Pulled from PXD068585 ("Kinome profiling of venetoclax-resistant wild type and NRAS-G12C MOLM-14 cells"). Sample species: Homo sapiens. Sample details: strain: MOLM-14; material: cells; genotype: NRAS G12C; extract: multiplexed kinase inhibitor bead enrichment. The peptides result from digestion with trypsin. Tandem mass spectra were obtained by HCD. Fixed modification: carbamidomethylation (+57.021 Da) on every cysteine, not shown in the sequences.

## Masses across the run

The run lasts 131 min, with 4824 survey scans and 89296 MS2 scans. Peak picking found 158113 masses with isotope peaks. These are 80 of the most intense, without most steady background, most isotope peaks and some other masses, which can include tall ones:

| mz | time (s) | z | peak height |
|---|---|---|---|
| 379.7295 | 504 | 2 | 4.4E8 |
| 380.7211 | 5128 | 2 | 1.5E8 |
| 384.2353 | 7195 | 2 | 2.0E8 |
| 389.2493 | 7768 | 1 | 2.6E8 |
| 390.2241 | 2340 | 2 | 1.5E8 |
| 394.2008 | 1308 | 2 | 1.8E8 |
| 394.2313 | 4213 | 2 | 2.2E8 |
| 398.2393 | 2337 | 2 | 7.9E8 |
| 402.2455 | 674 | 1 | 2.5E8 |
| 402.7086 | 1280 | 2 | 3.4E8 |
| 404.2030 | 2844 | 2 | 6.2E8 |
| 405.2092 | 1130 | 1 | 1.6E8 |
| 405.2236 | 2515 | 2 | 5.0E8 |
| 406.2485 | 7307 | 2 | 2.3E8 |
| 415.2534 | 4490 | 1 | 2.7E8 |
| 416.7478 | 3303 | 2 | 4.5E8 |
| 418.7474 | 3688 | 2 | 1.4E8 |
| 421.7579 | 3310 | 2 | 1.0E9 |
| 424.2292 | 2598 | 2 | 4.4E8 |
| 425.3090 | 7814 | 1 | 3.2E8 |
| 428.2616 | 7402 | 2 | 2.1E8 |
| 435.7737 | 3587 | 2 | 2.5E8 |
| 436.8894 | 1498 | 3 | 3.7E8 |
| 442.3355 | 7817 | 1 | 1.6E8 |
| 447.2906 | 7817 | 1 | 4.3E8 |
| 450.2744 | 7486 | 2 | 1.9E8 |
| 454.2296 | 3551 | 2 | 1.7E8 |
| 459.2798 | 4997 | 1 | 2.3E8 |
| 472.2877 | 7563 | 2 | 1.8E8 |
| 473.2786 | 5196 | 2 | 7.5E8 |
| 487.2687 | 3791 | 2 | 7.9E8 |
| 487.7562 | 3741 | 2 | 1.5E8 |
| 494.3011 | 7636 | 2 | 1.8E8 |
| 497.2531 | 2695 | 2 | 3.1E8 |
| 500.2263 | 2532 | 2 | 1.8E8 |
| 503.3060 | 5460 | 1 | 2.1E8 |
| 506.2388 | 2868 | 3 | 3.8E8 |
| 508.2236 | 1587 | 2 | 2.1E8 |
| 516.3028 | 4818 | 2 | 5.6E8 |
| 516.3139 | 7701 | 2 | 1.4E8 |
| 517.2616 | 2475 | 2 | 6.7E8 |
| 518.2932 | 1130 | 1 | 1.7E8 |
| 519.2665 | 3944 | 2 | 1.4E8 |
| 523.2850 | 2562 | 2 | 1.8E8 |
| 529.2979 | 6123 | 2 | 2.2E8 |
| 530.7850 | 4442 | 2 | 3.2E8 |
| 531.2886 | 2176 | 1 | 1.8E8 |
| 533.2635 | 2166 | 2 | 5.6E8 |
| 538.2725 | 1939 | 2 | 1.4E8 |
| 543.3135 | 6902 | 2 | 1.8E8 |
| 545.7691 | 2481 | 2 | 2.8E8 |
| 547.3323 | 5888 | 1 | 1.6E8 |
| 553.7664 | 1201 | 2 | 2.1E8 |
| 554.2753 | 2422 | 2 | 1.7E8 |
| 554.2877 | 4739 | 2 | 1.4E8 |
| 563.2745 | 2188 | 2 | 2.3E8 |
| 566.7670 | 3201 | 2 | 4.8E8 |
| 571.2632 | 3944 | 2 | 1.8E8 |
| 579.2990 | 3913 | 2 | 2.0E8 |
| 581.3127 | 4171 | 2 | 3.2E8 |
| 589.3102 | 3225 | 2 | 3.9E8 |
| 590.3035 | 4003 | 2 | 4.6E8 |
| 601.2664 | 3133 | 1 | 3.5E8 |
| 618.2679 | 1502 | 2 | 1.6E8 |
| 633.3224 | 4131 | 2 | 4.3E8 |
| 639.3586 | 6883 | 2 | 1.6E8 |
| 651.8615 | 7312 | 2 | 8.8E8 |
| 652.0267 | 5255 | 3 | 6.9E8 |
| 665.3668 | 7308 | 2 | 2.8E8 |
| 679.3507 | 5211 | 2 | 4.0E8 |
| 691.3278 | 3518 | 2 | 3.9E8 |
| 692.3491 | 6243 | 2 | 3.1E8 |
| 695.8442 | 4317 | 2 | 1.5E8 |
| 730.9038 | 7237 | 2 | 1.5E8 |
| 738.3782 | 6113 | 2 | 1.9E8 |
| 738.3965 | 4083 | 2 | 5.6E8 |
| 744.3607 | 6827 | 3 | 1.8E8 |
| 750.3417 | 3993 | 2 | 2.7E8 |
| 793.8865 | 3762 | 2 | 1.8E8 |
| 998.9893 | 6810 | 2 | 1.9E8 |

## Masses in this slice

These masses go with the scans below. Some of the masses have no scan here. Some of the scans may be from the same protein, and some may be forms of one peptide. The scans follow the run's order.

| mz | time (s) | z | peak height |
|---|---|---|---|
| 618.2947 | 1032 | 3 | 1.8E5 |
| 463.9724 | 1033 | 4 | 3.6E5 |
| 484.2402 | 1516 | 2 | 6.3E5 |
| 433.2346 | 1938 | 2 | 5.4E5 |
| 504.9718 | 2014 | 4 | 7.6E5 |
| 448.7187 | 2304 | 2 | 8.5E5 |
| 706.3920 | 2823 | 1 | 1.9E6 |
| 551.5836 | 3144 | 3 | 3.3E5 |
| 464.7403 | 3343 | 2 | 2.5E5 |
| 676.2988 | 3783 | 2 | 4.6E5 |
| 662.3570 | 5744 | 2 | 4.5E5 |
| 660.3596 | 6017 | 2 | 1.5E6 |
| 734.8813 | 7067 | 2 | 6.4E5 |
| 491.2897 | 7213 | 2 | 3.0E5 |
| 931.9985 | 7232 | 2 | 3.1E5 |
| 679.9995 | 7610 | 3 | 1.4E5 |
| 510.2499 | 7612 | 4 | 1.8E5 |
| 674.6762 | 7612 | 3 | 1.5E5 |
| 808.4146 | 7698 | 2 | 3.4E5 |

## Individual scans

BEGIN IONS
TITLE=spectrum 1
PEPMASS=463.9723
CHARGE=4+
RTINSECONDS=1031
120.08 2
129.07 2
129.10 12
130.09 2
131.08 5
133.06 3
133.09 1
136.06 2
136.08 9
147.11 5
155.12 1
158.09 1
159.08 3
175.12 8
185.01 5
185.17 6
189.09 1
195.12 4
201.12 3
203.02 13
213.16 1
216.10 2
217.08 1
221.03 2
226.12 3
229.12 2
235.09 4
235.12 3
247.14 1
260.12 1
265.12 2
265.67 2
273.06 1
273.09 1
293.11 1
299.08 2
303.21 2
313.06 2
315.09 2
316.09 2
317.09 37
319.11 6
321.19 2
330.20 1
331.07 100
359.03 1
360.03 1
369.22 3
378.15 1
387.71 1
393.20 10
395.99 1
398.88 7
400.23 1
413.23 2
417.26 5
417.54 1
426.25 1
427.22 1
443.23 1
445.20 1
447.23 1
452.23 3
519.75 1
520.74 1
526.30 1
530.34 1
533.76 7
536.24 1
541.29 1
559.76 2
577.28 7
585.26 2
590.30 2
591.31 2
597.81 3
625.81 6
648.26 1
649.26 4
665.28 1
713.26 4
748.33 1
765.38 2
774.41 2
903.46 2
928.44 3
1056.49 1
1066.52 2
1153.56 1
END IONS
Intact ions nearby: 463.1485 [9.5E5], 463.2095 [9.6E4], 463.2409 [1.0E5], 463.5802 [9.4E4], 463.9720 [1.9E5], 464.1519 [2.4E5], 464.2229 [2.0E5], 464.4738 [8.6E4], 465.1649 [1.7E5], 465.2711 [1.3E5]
Annotated peaks:
175.12  y(1)
413.23  y(3)
541.29  y(4)
765.38  y(6)
928.44  y(7)
1056.49  y(8)
1153.56  y(9)
577.28  y(9)(2+)
625.81  y(10)(2+)
417.54  y(10)(3+)
159.08  b(2)
260.12  b(3)
158.09  y(1)-NH3
519.75  y(8)-H2O(2+)
585.26  b(6)-H2O
131.08  a(2)
136.08  imm(Y)
Proposed peptide: SATSQQPPQYSHQTHR
Match probability: 0.99
Close rivals: nothing close

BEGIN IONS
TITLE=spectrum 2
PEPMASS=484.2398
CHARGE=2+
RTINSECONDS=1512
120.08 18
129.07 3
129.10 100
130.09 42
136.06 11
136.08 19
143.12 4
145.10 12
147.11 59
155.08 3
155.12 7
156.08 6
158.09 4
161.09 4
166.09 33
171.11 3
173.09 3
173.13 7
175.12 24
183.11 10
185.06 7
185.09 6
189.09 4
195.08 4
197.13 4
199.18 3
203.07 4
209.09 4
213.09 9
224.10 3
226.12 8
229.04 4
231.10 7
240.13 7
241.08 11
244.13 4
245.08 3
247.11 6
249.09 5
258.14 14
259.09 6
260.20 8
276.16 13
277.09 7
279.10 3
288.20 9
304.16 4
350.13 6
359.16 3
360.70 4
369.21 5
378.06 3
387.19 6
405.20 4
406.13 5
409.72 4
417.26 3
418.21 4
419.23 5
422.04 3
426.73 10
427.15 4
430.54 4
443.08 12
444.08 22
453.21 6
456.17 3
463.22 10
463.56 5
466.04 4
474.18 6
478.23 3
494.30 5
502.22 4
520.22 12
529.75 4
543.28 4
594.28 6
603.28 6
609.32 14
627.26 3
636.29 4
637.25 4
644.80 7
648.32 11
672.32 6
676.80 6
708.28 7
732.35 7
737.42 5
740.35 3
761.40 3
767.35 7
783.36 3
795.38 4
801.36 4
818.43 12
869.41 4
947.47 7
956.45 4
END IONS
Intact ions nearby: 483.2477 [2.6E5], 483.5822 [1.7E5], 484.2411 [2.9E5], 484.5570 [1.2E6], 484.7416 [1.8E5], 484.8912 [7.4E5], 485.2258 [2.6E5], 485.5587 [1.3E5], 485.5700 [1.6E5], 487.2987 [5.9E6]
Annotated peaks:
147.11  y(1)
260.20  y(2)
494.30  y(4)
609.32  y(5)
737.42  y(6)
369.21  y(6)(2+)
426.73  y(7)(2+)
359.16  b(3)
474.18  b(4)
637.25  b(5)
708.28  b(6)
129.10  y(1)-H2O
130.09  y(1)-NH3
360.70  y(6)-NH3(2+)
418.21  y(7)-NH3(2+)
456.17  b(4)-H2O
203.07  a(2)
350.13  int(DYA)
478.23  int(KDYA)
136.08  imm(Y)
Proposed peptide: DDKDYALK
Match probability: 0.99
Close rivals: nothing close
Further peaks fit a co-eluting peptide: VM[+15.9949]EEEGLKDEEK, 3+, precursor 484.56. Ions: b(2) 247.11, y(2) 276.16, y(3) 405.20, y(5) 648.32, y(7) 818.43, y(8) 947.47

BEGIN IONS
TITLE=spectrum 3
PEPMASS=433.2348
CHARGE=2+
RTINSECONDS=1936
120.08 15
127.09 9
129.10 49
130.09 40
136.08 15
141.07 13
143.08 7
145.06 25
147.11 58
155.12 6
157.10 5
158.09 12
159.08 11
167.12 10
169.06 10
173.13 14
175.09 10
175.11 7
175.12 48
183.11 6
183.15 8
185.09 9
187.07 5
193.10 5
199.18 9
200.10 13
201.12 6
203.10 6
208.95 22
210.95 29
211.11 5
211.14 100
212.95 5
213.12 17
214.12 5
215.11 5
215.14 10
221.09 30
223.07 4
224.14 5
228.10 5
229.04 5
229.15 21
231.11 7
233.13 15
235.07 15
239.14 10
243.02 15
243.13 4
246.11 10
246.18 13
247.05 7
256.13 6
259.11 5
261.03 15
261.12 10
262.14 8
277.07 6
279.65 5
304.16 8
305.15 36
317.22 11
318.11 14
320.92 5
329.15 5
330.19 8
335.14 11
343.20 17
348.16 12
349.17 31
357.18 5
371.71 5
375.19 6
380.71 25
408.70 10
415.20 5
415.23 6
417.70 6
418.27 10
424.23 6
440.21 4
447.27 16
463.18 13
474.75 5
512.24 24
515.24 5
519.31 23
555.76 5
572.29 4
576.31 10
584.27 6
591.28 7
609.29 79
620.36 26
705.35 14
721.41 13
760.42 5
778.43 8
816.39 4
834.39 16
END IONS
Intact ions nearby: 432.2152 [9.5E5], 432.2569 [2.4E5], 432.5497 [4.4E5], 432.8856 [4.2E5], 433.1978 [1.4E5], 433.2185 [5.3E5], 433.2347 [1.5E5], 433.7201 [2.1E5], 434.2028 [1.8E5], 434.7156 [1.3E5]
Annotated peaks:
147.11  y(1)
246.18  y(2)
317.22  y(3)
418.27  y(4)
519.31  y(5)
620.36  y(6)
721.41  y(7)
778.43  y(8)
145.06  b(2)
246.11  b(3)
129.10  y(1)-H2O
130.09  y(1)-NH3
229.15  y(2)-NH3
201.12  y(4)-NH3(2+)
760.42  y(8)-H2O
380.71  y(8)-H2O(2+)
228.10  b(3)-H2O
329.15  b(4)-H2O
424.23  parent-H2O(2+)
375.19  int(TTTA)
Proposed peptide: SGTTTTAVK
Match probability: 0.99
Close rivals: nothing close

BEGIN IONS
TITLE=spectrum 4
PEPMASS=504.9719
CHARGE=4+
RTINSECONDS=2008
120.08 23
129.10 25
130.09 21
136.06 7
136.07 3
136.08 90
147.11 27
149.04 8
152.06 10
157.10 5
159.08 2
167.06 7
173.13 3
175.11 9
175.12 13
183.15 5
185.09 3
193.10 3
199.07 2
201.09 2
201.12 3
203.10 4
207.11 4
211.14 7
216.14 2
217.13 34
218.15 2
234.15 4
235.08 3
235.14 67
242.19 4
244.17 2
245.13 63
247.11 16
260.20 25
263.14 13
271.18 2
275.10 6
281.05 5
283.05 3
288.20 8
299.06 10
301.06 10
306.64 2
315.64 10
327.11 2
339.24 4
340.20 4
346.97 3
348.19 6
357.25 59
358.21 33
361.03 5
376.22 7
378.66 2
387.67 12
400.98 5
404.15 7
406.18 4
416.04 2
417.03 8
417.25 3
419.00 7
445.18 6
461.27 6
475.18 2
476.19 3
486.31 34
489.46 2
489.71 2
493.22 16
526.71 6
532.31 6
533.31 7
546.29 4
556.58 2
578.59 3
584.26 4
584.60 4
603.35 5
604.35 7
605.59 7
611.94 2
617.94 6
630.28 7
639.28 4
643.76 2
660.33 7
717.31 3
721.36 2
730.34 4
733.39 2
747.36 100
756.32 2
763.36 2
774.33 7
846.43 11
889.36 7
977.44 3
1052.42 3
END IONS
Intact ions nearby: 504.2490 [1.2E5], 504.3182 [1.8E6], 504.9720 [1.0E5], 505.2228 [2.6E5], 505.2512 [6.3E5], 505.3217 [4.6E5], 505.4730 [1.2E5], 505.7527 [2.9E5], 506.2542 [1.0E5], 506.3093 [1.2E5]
Annotated peaks:
175.12  y(1)
406.18  y(3)
493.22  y(4)
630.28  y(5)
315.64  y(5)(2+)
717.31  y(6)
774.33  y(7)
387.67  y(7)(2+)
889.36  y(8)
445.18  y(8)(2+)
1052.42  y(9)
526.71  y(9)(2+)
643.76  y(11)(2+)
756.32  y(13)(2+)
556.58  y(14)(3+)
605.59  y(15)(3+)
639.28  y(16)(3+)
203.10  b(2)
306.64  y(5)-H2O(2+)
378.66  y(7)-H2O(2+)
185.09  b(2)-H2O
175.11  a(2)
120.08  imm(F)
136.08  imm(Y)
Proposed peptide: TTM[+15.9949]RPQSFYDGSHSCAR
Match probability: 0.99
Close rivals: nothing close

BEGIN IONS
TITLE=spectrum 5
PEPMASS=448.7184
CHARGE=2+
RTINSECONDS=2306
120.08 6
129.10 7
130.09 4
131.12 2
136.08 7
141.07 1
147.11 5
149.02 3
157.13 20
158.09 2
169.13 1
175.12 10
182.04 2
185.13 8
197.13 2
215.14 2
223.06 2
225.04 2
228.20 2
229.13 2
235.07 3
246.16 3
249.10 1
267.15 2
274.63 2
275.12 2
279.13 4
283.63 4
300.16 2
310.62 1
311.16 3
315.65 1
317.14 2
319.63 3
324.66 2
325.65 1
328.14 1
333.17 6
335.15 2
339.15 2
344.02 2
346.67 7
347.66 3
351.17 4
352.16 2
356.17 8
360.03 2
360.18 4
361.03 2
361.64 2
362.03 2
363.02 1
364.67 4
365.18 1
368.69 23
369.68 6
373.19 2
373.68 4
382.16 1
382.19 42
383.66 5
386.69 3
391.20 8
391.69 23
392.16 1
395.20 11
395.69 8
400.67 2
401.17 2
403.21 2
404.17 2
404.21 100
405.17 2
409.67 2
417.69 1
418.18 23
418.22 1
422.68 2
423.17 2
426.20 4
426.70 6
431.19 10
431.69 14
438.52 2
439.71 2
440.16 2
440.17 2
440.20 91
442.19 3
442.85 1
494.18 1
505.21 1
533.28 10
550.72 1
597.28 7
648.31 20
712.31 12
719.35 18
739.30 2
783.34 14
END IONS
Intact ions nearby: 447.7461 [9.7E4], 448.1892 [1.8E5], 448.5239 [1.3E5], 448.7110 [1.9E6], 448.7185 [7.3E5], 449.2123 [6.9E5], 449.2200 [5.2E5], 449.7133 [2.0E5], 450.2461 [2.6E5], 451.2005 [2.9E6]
Annotated peaks:
175.12  y(1)
246.16  y(2)
597.28  y(5)
712.31  y(6)
783.34  y(7)
185.13  b(2)
300.16  b(3)
158.09  y(1)-NH3
229.13  y(2)-NH3
533.28  y(5)-CH4SO
648.31  y(6)-CH4SO
719.35  y(7)-CH4SO
157.13  a(2)
120.08  imm(F)
Proposed peptide: IADM[+15.9949]GFAR
Match probability: 0.98
Close rivals: nothing close

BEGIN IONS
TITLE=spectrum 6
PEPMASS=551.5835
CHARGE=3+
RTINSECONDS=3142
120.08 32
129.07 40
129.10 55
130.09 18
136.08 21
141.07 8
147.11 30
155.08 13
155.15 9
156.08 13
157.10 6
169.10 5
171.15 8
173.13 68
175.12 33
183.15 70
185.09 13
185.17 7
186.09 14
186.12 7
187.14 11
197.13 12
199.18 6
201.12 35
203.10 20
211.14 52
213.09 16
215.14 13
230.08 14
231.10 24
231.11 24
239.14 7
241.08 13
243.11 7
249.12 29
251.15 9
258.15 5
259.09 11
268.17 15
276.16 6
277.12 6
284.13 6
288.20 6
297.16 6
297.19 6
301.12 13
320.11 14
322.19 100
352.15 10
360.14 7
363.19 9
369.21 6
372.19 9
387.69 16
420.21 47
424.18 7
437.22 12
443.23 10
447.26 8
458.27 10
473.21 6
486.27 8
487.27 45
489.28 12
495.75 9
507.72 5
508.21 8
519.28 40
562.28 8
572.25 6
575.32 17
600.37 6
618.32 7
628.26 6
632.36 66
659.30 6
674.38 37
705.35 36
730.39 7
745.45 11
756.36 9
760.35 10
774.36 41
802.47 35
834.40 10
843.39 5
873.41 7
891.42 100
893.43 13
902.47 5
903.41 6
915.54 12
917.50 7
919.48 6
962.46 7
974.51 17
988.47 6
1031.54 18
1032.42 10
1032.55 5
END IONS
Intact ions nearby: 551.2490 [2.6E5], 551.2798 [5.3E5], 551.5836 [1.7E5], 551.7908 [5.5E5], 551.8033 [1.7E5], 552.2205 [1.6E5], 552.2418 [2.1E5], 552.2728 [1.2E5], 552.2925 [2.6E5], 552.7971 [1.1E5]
Annotated peaks:
147.11  y(1)
447.26  y(4)
562.28  y(5)
774.36  y(7)
387.69  y(7)(2+)
903.41  y(8)
277.12  b(2)
129.10  y(1)-H2O
130.09  y(1)-NH3
659.30  y(6)-H2O
756.36  y(7)-H2O
507.72  y(9)-H2O(2+)
508.21  y(9)-NH3(2+)
572.25  y(10)-H2O(2+)
372.19  b(3)-H2O
249.12  a(2)
120.08  imm(F)
Proposed peptide: EFLTEEEPDDKGDK as its M+1 isotope
Match probability: 0.90
Close rivals: nothing close

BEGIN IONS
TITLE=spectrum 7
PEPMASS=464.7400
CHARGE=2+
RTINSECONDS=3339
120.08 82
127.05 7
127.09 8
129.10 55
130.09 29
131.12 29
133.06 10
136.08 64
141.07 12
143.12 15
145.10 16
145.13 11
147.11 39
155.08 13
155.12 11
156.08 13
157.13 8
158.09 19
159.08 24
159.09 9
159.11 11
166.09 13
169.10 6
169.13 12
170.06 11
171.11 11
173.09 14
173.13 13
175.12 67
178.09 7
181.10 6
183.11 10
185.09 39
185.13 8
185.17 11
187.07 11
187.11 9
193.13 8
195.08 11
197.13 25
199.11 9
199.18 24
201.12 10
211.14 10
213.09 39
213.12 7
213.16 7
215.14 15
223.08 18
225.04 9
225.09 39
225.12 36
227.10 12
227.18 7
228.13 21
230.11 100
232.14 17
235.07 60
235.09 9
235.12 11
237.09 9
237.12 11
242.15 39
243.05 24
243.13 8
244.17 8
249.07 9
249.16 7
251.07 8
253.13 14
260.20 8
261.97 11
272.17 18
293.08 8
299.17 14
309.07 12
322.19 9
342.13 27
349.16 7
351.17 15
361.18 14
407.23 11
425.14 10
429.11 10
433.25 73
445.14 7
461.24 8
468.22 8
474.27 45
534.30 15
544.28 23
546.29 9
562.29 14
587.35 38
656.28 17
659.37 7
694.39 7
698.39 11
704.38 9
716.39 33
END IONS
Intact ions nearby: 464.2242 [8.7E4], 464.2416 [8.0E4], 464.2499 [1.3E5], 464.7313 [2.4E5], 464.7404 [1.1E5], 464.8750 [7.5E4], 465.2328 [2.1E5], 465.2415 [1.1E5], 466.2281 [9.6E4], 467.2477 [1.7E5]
Annotated peaks:
175.12  y(1)
232.14  y(2)
361.18  y(3)
474.27  y(4)
587.35  y(5)
716.39  y(6)
407.23  y(7)(2+)
213.09  b(2)
342.13  b(3)
158.09  y(1)-NH3
698.39  y(6)-H2O
195.08  b(2)-H2O
185.09  a(2)
Proposed peptide: DPEILEGR
Match probability: 0.99
Close rivals: nothing close

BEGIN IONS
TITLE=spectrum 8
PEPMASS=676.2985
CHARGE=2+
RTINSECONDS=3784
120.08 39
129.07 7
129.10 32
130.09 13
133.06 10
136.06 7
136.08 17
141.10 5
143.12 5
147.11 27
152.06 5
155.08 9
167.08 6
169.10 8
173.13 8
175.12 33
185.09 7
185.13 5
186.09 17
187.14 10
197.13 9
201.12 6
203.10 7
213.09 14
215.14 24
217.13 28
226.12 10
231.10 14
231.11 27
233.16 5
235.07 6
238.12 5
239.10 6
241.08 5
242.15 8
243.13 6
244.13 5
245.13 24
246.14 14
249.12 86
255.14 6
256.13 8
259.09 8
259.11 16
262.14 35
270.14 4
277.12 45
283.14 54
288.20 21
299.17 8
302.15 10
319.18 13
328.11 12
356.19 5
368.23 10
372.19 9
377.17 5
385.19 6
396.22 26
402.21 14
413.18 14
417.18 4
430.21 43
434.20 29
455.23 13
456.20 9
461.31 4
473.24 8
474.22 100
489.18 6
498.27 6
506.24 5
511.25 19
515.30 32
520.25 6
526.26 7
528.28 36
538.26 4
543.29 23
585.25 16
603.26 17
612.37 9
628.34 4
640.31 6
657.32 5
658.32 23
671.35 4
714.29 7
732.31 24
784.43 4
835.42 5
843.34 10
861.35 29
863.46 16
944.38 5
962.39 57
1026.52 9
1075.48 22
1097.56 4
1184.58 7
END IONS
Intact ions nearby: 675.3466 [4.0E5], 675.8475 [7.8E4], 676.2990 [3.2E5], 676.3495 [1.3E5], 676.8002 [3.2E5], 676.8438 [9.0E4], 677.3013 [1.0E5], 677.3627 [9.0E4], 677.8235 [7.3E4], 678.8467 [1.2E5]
Annotated peaks:
147.11  y(1)
262.14  y(2)
377.17  y(3)
474.22  y(4)
603.26  y(5)
732.31  y(6)
861.35  y(7)
962.39  y(8)
1075.48  y(9)
277.12  b(2)
129.10  y(1)-H2O
130.09  y(1)-NH3
244.13  y(2)-H2O
456.20  y(4)-H2O
585.25  y(5)-H2O
714.29  y(6)-H2O
843.34  y(7)-H2O
944.38  y(8)-H2O
259.11  b(2)-H2O
372.19  b(3)-H2O
473.24  b(4)-H2O
249.12  a(2)
328.11  int(PDD)
489.18  int(TEEE)
120.08  imm(F)
Proposed peptide: EFLTEEEPDDK
Match probability: 0.99
Close rivals: nothing close

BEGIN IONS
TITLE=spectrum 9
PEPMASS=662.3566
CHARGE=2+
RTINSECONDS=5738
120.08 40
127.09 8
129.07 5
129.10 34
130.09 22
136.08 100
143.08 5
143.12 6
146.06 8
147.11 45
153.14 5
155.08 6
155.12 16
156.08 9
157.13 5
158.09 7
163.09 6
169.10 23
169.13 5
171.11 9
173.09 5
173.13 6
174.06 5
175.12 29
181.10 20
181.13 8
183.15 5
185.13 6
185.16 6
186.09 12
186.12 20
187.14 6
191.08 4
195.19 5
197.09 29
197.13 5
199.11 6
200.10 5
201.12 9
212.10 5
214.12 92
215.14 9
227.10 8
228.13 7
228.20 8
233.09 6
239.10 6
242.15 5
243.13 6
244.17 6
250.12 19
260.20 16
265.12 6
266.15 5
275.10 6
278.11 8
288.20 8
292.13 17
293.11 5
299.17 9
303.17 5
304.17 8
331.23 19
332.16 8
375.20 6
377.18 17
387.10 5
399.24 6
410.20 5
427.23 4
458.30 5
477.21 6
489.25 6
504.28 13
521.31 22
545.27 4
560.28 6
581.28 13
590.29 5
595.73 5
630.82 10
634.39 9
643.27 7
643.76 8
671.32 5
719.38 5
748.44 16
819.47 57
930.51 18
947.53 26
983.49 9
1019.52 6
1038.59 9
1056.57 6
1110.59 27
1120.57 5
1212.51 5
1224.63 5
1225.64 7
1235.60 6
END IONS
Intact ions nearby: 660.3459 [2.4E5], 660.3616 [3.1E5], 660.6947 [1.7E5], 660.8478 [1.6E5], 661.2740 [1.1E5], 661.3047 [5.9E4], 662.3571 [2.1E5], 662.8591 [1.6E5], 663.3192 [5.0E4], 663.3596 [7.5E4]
Annotated peaks:
147.11  y(1)
260.20  y(2)
331.23  y(3)
521.31  y(4)
634.39  y(5)
748.44  y(6)
819.47  y(7)
947.53  y(8)
1110.59  y(9)
1224.63  y(10)
214.12  b(2)
377.18  b(3)
129.10  y(1)-H2O
130.09  y(1)-NH3
504.28  y(4)-NH3
930.51  y(8)-NH3
197.09  b(2)-NH3
186.12  a(2)
157.13  int(AL-CO)
158.09  int(AN-CO)
185.13  int(AL)
186.09  int(AN)
200.10  int(QA)
228.13  int(NI)
250.12  int(NY-CO)
278.11  int(NY)
292.13  int(YQ)
299.17  int(ANI)
304.17  int(IW[+3.9949])
375.20  int(IW[+3.9949]A)
427.23  int(QANI)
477.21  int(NYQA)
489.25  int(ANIW[+3.9949])
136.08  imm(Y)
1225.64  y(10)+i
Proposed peptide: VNYQANIW[+3.9949]ALK
Match probability: 0.90
Close rivals: nothing close

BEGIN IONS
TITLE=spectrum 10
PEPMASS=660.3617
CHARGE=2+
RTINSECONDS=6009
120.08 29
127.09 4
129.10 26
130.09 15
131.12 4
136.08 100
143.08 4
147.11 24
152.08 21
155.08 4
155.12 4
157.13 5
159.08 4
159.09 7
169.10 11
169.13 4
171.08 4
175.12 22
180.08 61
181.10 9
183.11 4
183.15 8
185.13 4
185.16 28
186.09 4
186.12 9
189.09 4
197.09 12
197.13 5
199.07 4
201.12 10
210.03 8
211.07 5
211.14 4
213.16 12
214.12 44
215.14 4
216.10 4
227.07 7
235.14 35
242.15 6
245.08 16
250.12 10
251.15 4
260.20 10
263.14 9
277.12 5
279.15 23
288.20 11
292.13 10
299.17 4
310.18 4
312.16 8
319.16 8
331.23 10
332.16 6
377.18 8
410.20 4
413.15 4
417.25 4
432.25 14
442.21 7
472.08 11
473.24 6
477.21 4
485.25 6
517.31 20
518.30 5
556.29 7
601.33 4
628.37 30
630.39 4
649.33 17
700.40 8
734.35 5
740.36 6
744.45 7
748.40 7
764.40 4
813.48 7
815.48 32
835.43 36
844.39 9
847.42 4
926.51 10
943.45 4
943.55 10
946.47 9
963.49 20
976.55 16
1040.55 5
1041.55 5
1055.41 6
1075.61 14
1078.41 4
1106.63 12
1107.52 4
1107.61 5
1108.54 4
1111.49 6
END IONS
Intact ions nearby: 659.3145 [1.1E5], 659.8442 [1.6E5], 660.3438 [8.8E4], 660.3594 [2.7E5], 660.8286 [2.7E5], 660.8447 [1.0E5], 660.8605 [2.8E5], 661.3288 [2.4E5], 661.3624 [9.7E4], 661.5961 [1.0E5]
Against scan 9, the neutral mass is about 3.99 Da lighter. Recurring here: that scan's b(2), b(3), y(1), y(2) and y(3). Moved by the same mass: that scan's y(4) to 517.31, y(6) to 744.45, y(7) to 815.48.
Annotated peaks:
147.11  y(1)
260.20  y(2)
331.23  y(3)
517.31  y(4)
744.45  y(6)
815.48  y(7)
214.12  b(2)
377.18  b(3)
129.10  y(1)-H2O
130.09  y(1)-NH3
926.51  y(8)-NH3
197.09  b(2)-NH3
186.12  a(2)
299.17  int(ANI)
477.21  int(NYQA)
485.25  int(ANIW)
136.08  imm(Y)
159.09  imm(W)
Proposed peptide: VNYQANIWALK
Match probability: 0.99
Close rivals: nothing close
Further peaks fit a co-eluting peptide: EDIQSVMTEIR, 2+, precursor 660.83. Ions: y(1) 175.12, b(2) 245.08, y(2) 288.20, y(3) 417.25, y(4) 518.30, y(5) 649.33, y(6) 748.40, y(7) 835.43, y(8) 963.49

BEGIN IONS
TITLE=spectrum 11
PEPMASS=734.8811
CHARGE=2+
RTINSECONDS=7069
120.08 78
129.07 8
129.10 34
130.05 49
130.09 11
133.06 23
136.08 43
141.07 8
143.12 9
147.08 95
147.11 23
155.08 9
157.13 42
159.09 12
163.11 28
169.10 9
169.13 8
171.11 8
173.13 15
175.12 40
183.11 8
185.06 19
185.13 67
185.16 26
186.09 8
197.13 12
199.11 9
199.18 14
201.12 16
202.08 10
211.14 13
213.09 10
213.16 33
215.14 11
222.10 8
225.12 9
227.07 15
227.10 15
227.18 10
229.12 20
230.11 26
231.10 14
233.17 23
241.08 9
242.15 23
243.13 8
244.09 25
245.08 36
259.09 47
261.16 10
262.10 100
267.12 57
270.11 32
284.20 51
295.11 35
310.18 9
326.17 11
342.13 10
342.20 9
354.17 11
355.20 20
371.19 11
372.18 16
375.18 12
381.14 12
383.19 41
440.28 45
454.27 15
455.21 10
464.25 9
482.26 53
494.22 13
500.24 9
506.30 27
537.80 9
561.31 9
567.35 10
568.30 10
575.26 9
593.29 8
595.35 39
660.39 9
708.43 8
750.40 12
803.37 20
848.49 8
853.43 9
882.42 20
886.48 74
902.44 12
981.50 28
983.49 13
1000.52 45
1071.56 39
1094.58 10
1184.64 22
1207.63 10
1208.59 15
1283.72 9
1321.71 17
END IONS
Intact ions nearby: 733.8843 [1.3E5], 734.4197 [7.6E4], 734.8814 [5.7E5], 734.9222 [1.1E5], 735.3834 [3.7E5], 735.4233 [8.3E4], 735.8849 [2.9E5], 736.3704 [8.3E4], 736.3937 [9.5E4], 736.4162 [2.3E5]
Annotated peaks:
147.08  y(1)
262.10  y(2)
375.18  y(3)
259.09  b(2)
372.18  b(3)
500.24  b(4)
882.42  b(8)
981.50  b(9)
1094.58  b(10)
129.07  y(1)-H2O
130.05  y(1)-NH3
244.09  y(2)-H2O
245.08  y(2)-NH3
1321.71  y(12)-H2O
241.08  b(2)-H2O
354.17  b(3)-H2O
231.10  a(2)
270.11  int(PGD)
342.20  int(IID)
371.19  int(EIQ)
383.19  int(PGDI)
482.26  int(PGDIV)
595.35  int(PGDIVI)
Proposed peptide: EEIQPGDIVIIDQ
Match probability: 0.99
Close rivals: nothing close

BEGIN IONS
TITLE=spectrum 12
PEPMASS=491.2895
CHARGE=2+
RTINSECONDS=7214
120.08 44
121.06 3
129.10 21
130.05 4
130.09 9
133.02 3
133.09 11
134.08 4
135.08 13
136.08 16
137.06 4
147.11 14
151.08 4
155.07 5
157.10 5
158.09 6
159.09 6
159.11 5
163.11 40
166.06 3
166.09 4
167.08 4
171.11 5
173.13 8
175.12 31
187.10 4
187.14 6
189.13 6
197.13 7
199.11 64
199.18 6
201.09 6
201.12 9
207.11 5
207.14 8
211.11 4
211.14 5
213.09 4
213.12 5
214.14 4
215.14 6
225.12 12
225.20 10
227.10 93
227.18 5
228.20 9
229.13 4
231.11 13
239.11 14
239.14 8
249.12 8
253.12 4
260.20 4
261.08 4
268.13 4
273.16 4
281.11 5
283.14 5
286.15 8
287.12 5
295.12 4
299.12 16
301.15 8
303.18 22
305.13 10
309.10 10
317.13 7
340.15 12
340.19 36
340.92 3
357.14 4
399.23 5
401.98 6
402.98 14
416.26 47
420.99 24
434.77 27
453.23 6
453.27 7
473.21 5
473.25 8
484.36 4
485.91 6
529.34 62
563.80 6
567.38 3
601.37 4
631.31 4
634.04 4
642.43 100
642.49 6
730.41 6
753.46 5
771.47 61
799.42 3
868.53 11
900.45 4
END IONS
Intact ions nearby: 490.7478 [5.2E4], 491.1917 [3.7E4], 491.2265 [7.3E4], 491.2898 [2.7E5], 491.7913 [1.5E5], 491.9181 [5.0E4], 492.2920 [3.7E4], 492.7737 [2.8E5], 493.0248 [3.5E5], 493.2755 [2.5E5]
Annotated peaks:
175.12  y(1)
303.18  y(3)
416.26  y(4)
529.34  y(5)
642.43  y(6)
771.47  y(7)
868.53  y(8)
434.77  y(8)(2+)
211.11  b(2)
340.15  b(3)
453.23  b(4)
158.09  y(1)-NH3
229.13  y(2)-NH3
286.15  y(3)-NH3
399.23  y(4)-NH3
753.46  y(7)-H2O
340.19  int(PEL)
453.27  int(PELL)
Proposed peptide: [+42.0106]-APELLLGAR
Match probability: 0.90
Close rivals: nothing close

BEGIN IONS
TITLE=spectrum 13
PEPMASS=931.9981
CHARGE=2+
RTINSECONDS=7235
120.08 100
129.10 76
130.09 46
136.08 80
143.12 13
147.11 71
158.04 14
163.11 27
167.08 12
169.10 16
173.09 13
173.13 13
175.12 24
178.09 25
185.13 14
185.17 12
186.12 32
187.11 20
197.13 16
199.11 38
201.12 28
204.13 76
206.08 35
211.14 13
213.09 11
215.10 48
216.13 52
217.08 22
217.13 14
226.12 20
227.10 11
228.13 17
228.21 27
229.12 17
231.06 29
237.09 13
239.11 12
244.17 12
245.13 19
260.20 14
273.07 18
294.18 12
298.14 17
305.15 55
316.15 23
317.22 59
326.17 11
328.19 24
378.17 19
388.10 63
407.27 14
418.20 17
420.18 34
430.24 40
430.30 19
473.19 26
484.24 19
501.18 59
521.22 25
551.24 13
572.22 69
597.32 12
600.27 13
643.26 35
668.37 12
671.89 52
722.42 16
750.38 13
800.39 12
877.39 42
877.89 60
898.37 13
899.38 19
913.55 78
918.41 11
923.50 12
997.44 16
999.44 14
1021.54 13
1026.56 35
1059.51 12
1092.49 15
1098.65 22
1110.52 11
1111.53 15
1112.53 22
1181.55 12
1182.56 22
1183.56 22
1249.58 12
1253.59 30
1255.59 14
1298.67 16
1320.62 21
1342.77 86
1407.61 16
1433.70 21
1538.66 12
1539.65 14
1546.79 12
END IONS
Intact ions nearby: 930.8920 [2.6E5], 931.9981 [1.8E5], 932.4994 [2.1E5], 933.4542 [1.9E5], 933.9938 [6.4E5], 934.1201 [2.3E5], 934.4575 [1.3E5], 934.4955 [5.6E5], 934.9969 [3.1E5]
Annotated peaks:
147.11  y(1)
204.13  y(2)
317.22  y(3)
430.30  y(4)
1098.65  y(11)
1342.77  y(13)
671.89  y(13)(2+)
722.42  y(14)(2+)
206.08  b(1)
305.15  b(2)
420.18  b(3)
521.22  b(4)
1249.58  b(11)
1320.62  b(12)
1433.70  b(13)
1546.79  b(14)
129.10  y(1)-H2O
130.09  y(1)-NH3
186.12  y(2)-H2O
187.11  y(2)-NH3
600.27  b(5)-H2O
178.09  a(1)
298.14  int(VDT-H2O)
316.15  int(VDT)
430.24  int(PFGK)
484.24  int(PSDAL)
597.32  int(PSDALI)
120.08  imm(F)
136.08  imm(Y)
Proposed peptide: [+42.0106]-YVDTPFGKPSDALILGK
Match probability: 0.85
Close rivals: nothing close

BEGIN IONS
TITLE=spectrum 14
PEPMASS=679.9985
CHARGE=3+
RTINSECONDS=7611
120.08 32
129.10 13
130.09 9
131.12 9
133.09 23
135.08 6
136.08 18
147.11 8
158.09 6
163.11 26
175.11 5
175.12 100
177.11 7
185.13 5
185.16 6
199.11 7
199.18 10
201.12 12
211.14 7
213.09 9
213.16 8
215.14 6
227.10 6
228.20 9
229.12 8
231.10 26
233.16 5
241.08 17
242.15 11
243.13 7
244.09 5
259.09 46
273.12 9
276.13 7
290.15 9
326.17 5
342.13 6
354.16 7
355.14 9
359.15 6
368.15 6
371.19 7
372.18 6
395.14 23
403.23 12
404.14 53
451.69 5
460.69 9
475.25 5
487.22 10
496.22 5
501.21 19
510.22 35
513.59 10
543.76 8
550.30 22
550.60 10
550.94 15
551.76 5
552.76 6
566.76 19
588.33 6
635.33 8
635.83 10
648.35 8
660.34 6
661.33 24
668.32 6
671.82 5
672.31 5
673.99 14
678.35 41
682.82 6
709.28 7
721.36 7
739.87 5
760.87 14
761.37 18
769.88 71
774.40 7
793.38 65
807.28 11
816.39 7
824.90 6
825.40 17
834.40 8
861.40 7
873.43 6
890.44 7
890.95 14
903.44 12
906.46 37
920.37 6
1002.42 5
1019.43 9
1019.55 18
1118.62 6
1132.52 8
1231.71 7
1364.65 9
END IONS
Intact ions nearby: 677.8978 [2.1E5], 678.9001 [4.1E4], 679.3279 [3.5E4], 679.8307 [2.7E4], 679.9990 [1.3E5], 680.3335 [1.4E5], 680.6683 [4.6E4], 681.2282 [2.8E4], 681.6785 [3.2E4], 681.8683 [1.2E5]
Annotated peaks:
175.12  y(1)
290.15  y(2)
403.23  y(3)
550.30  y(4)
678.35  y(5)
793.38  y(6)
906.46  y(7)
1019.55  y(8)
1118.62  y(9)
1231.71  y(10)
721.36  y(12)(2+)
769.88  y(13)(2+)
890.44  y(15)(2+)
259.09  b(2)
372.18  b(3)
807.28  b(7)
920.37  b(8)
1019.43  b(9)
1132.52  b(10)
158.09  y(1)-NH3
273.12  y(2)-NH3
660.34  y(5)-H2O
661.33  y(5)-NH3
760.87  y(13)-H2O(2+)
761.37  y(13)-NH3(2+)
824.90  y(14)-H2O(2+)
825.40  y(14)-NH3(2+)
241.08  b(2)-H2O
354.16  b(3)-H2O
1002.42  b(9)-NH3
231.10  a(2)
673.99  parent-H2O(3+)
185.16  int(IV-CO)
201.12  int(ID-CO)
213.16  int(IV)
215.14  int(EI-CO)
229.12  int(ID)
242.15  int(IQ)
243.13  int(EI)
244.09  int(DQ)
276.13  int(QF)
371.19  int(EIQ)
120.08  imm(F)
890.95  y(15)(2+)+i
Proposed peptide: EEIQPGDIVIIDQFIDR + a calcium ion in place of two protons (+37.947 Da) (site open)
Match probability: 0.90
Close rivals: nothing close

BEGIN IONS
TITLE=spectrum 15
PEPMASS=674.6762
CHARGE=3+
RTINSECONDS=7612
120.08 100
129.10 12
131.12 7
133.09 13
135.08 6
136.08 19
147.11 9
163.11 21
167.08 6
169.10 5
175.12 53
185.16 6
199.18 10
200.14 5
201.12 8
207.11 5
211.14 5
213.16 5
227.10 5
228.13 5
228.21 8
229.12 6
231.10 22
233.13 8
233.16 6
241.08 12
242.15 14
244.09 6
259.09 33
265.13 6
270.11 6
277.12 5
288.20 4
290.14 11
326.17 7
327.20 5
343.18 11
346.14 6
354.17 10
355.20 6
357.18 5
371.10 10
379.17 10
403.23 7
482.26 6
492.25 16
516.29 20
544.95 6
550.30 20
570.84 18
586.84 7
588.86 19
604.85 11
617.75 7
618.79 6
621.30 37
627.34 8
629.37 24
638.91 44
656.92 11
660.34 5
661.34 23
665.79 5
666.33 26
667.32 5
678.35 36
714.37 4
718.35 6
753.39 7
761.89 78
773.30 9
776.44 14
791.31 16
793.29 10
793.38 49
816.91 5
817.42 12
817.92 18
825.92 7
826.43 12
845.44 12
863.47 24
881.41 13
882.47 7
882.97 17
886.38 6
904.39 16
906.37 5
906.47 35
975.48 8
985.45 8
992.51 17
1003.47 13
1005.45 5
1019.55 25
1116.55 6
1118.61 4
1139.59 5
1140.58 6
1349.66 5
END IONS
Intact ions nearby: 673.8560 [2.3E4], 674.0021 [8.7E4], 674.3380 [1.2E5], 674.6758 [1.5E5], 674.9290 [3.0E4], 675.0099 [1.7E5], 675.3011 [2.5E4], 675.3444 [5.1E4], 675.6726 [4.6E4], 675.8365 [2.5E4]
Relative to scan 14, the neutral mass is about 15.97 Da lighter. Shared peaks include scan 14's y(2), y(3), y(4), y(5), y(6), y(7), y(8) and y(9). Moved by the same mass, divided by the ion's charge: that scan's b(7) to 791.31, b(8) to 904.39, b(9) to 1003.47, b(10) to 1116.55, y(13)(2+) to 761.89.
Annotated peaks:
175.12  y(1)
290.14  y(2)
403.23  y(3)
550.30  y(4)
678.35  y(5)
793.38  y(6)
906.47  y(7)
1019.55  y(8)
1118.61  y(9)
761.89  y(13)(2+)
825.92  y(14)(2+)
882.47  y(15)(2+)
259.09  b(2)
791.31  b(7)
904.39  b(8)
1003.47  b(9)
1116.55  b(10)
660.34  y(5)-H2O
661.34  y(5)-NH3
753.39  y(13)-NH3(2+)
816.91  y(14)-H2O(2+)
817.42  y(14)-NH3(2+)
241.08  b(2)-H2O
354.17  b(3)-H2O
773.30  b(7)-H2O
985.45  b(9)-H2O
231.10  a(2)
185.16  int(IV-CO)
201.12  int(ID-CO)
213.16  int(IV)
229.12  int(ID)
242.15  int(IQ)
244.09  int(DQ)
357.18  int(IDQ)
120.08  imm(F)
817.92  y(14)-NH3(2+)+i
826.43  y(14)(2+)+i
Proposed peptide: EEIQPGDIVIIDQFIDR plus a sodium ion in place of a proton (+21.982 Da), site not determined
Match probability: 0.90
Close rivals: nothing close

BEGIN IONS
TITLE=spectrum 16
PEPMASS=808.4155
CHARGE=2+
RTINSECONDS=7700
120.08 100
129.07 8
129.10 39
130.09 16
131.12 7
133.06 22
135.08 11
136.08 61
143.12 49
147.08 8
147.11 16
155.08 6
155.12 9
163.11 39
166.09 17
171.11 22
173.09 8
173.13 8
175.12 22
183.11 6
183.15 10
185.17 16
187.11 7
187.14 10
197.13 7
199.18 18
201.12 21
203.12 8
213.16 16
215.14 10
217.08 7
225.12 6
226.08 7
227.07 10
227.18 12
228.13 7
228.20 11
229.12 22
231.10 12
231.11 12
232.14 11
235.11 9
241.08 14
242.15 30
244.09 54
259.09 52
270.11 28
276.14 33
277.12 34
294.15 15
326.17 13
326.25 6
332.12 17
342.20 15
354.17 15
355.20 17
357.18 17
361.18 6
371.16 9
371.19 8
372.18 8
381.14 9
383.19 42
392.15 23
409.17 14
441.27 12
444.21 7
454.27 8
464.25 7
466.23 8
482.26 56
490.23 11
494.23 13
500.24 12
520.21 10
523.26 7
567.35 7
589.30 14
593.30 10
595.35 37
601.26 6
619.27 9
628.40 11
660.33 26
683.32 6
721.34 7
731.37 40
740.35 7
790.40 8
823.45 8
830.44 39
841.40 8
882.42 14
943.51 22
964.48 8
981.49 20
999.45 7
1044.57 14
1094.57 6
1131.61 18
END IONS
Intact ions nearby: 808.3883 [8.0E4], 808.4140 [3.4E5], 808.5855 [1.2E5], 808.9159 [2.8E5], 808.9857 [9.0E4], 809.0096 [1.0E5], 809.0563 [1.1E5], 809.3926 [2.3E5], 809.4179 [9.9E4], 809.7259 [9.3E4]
Compared with scan 11, this peptide measures about 147.07 Da heavier. The peaks in common include that scan's b(2), b(3), b(4), b(8), b(9) and b(10). Moved by the same mass: scan 11's y(1) to 294.15 (y(2) here), y(2) to 409.17 (y(3) here).
Annotated peaks:
166.09  y(1)
294.15  y(2)
409.17  y(3)
259.09  b(2)
372.18  b(3)
500.24  b(4)
882.42  b(8)
981.49  b(9)
1094.57  b(10)
276.14  y(2)-H2O
277.12  y(2)-NH3
392.15  y(3)-NH3
241.08  b(2)-H2O
354.17  b(3)-H2O
231.10  a(2)
270.11  int(PGD)
326.25  int(IVI)
342.20  int(IID)
357.18  int(IDQ)
371.19  int(EIQ)
383.19  int(PGDI)
441.27  int(DIVI)
482.26  int(PGDIV)
595.35  int(PGDIVI)
120.08  imm(F)
Proposed peptide: EEIQPGDIVIIDQF
Match probability: 0.99
Close rivals: nothing close

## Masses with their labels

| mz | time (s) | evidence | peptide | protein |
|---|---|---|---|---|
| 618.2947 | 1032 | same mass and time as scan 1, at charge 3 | SATSQQPPQYSHQTHR | CDK8 |
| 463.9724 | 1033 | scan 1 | SATSQQPPQYSHQTHR | CDK8 |
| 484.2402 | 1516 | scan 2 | DDKDYALK | CDK8 |
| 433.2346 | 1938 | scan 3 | SGTTTTAVK | MTAP |
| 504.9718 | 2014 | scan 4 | TTM[+15.9949]RPQSFYDGSHSCAR | MTAP |
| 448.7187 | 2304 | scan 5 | IADM[+15.9949]GFAR | CDK8 (or a close relative) |
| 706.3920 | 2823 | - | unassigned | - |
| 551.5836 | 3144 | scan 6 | EFLTEEEPDDKGDK as its M+1 isotope | CDK8 |
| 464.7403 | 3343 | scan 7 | DPEILEGR | MTAP |
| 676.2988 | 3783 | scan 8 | EFLTEEEPDDK | CDK8 |
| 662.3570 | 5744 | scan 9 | VNYQANIW[+3.9949]ALK | MTAP |
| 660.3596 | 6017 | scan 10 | VNYQANIWALK | MTAP |
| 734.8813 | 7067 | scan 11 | EEIQPGDIVIIDQ | MTAP |
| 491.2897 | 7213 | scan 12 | [+42.0106]-APELLLGAR | CDK8 (or a close relative) |
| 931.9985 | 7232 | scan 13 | [+42.0106]-YVDTPFGKPSDALILGK | MTAP |
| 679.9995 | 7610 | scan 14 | EEIQPGDIVIIDQFIDR with a calcium ion in place of two protons (+37.947 Da) (unlocalised) | MTAP |
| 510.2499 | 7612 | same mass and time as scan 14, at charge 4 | EEIQPGDIVIIDQFIDR + a calcium ion in place of two protons (+37.947 Da) (site open) | MTAP |
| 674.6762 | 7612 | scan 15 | EEIQPGDIVIIDQFIDR and a sodium ion in place of a proton (+21.982 Da), position not fixed by the fragments | MTAP |
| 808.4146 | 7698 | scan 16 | EEIQPGDIVIIDQF | MTAP |

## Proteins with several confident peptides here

- Scans 1, 2, 5, 6, 8 and 12: 6 peptides of Cyclin-dependent kinase 8 (CDK8, P49336). These scans cover residues 45-52, 171-178, 201-209, 357-370 and 448-463 of its 464 residues. 2 of the peptides could also come from a close relative.
- Scans 3, 4, 7, 9, 10, 11, 13, 14, 15 and 16: 8 peptides of S-methyl-5'-thioadenosine phosphorylase (MTAP, Q13126). These scans cover residues 3-11, 22-29, 33-49, 72-82 and 100-133 of its 283 residues.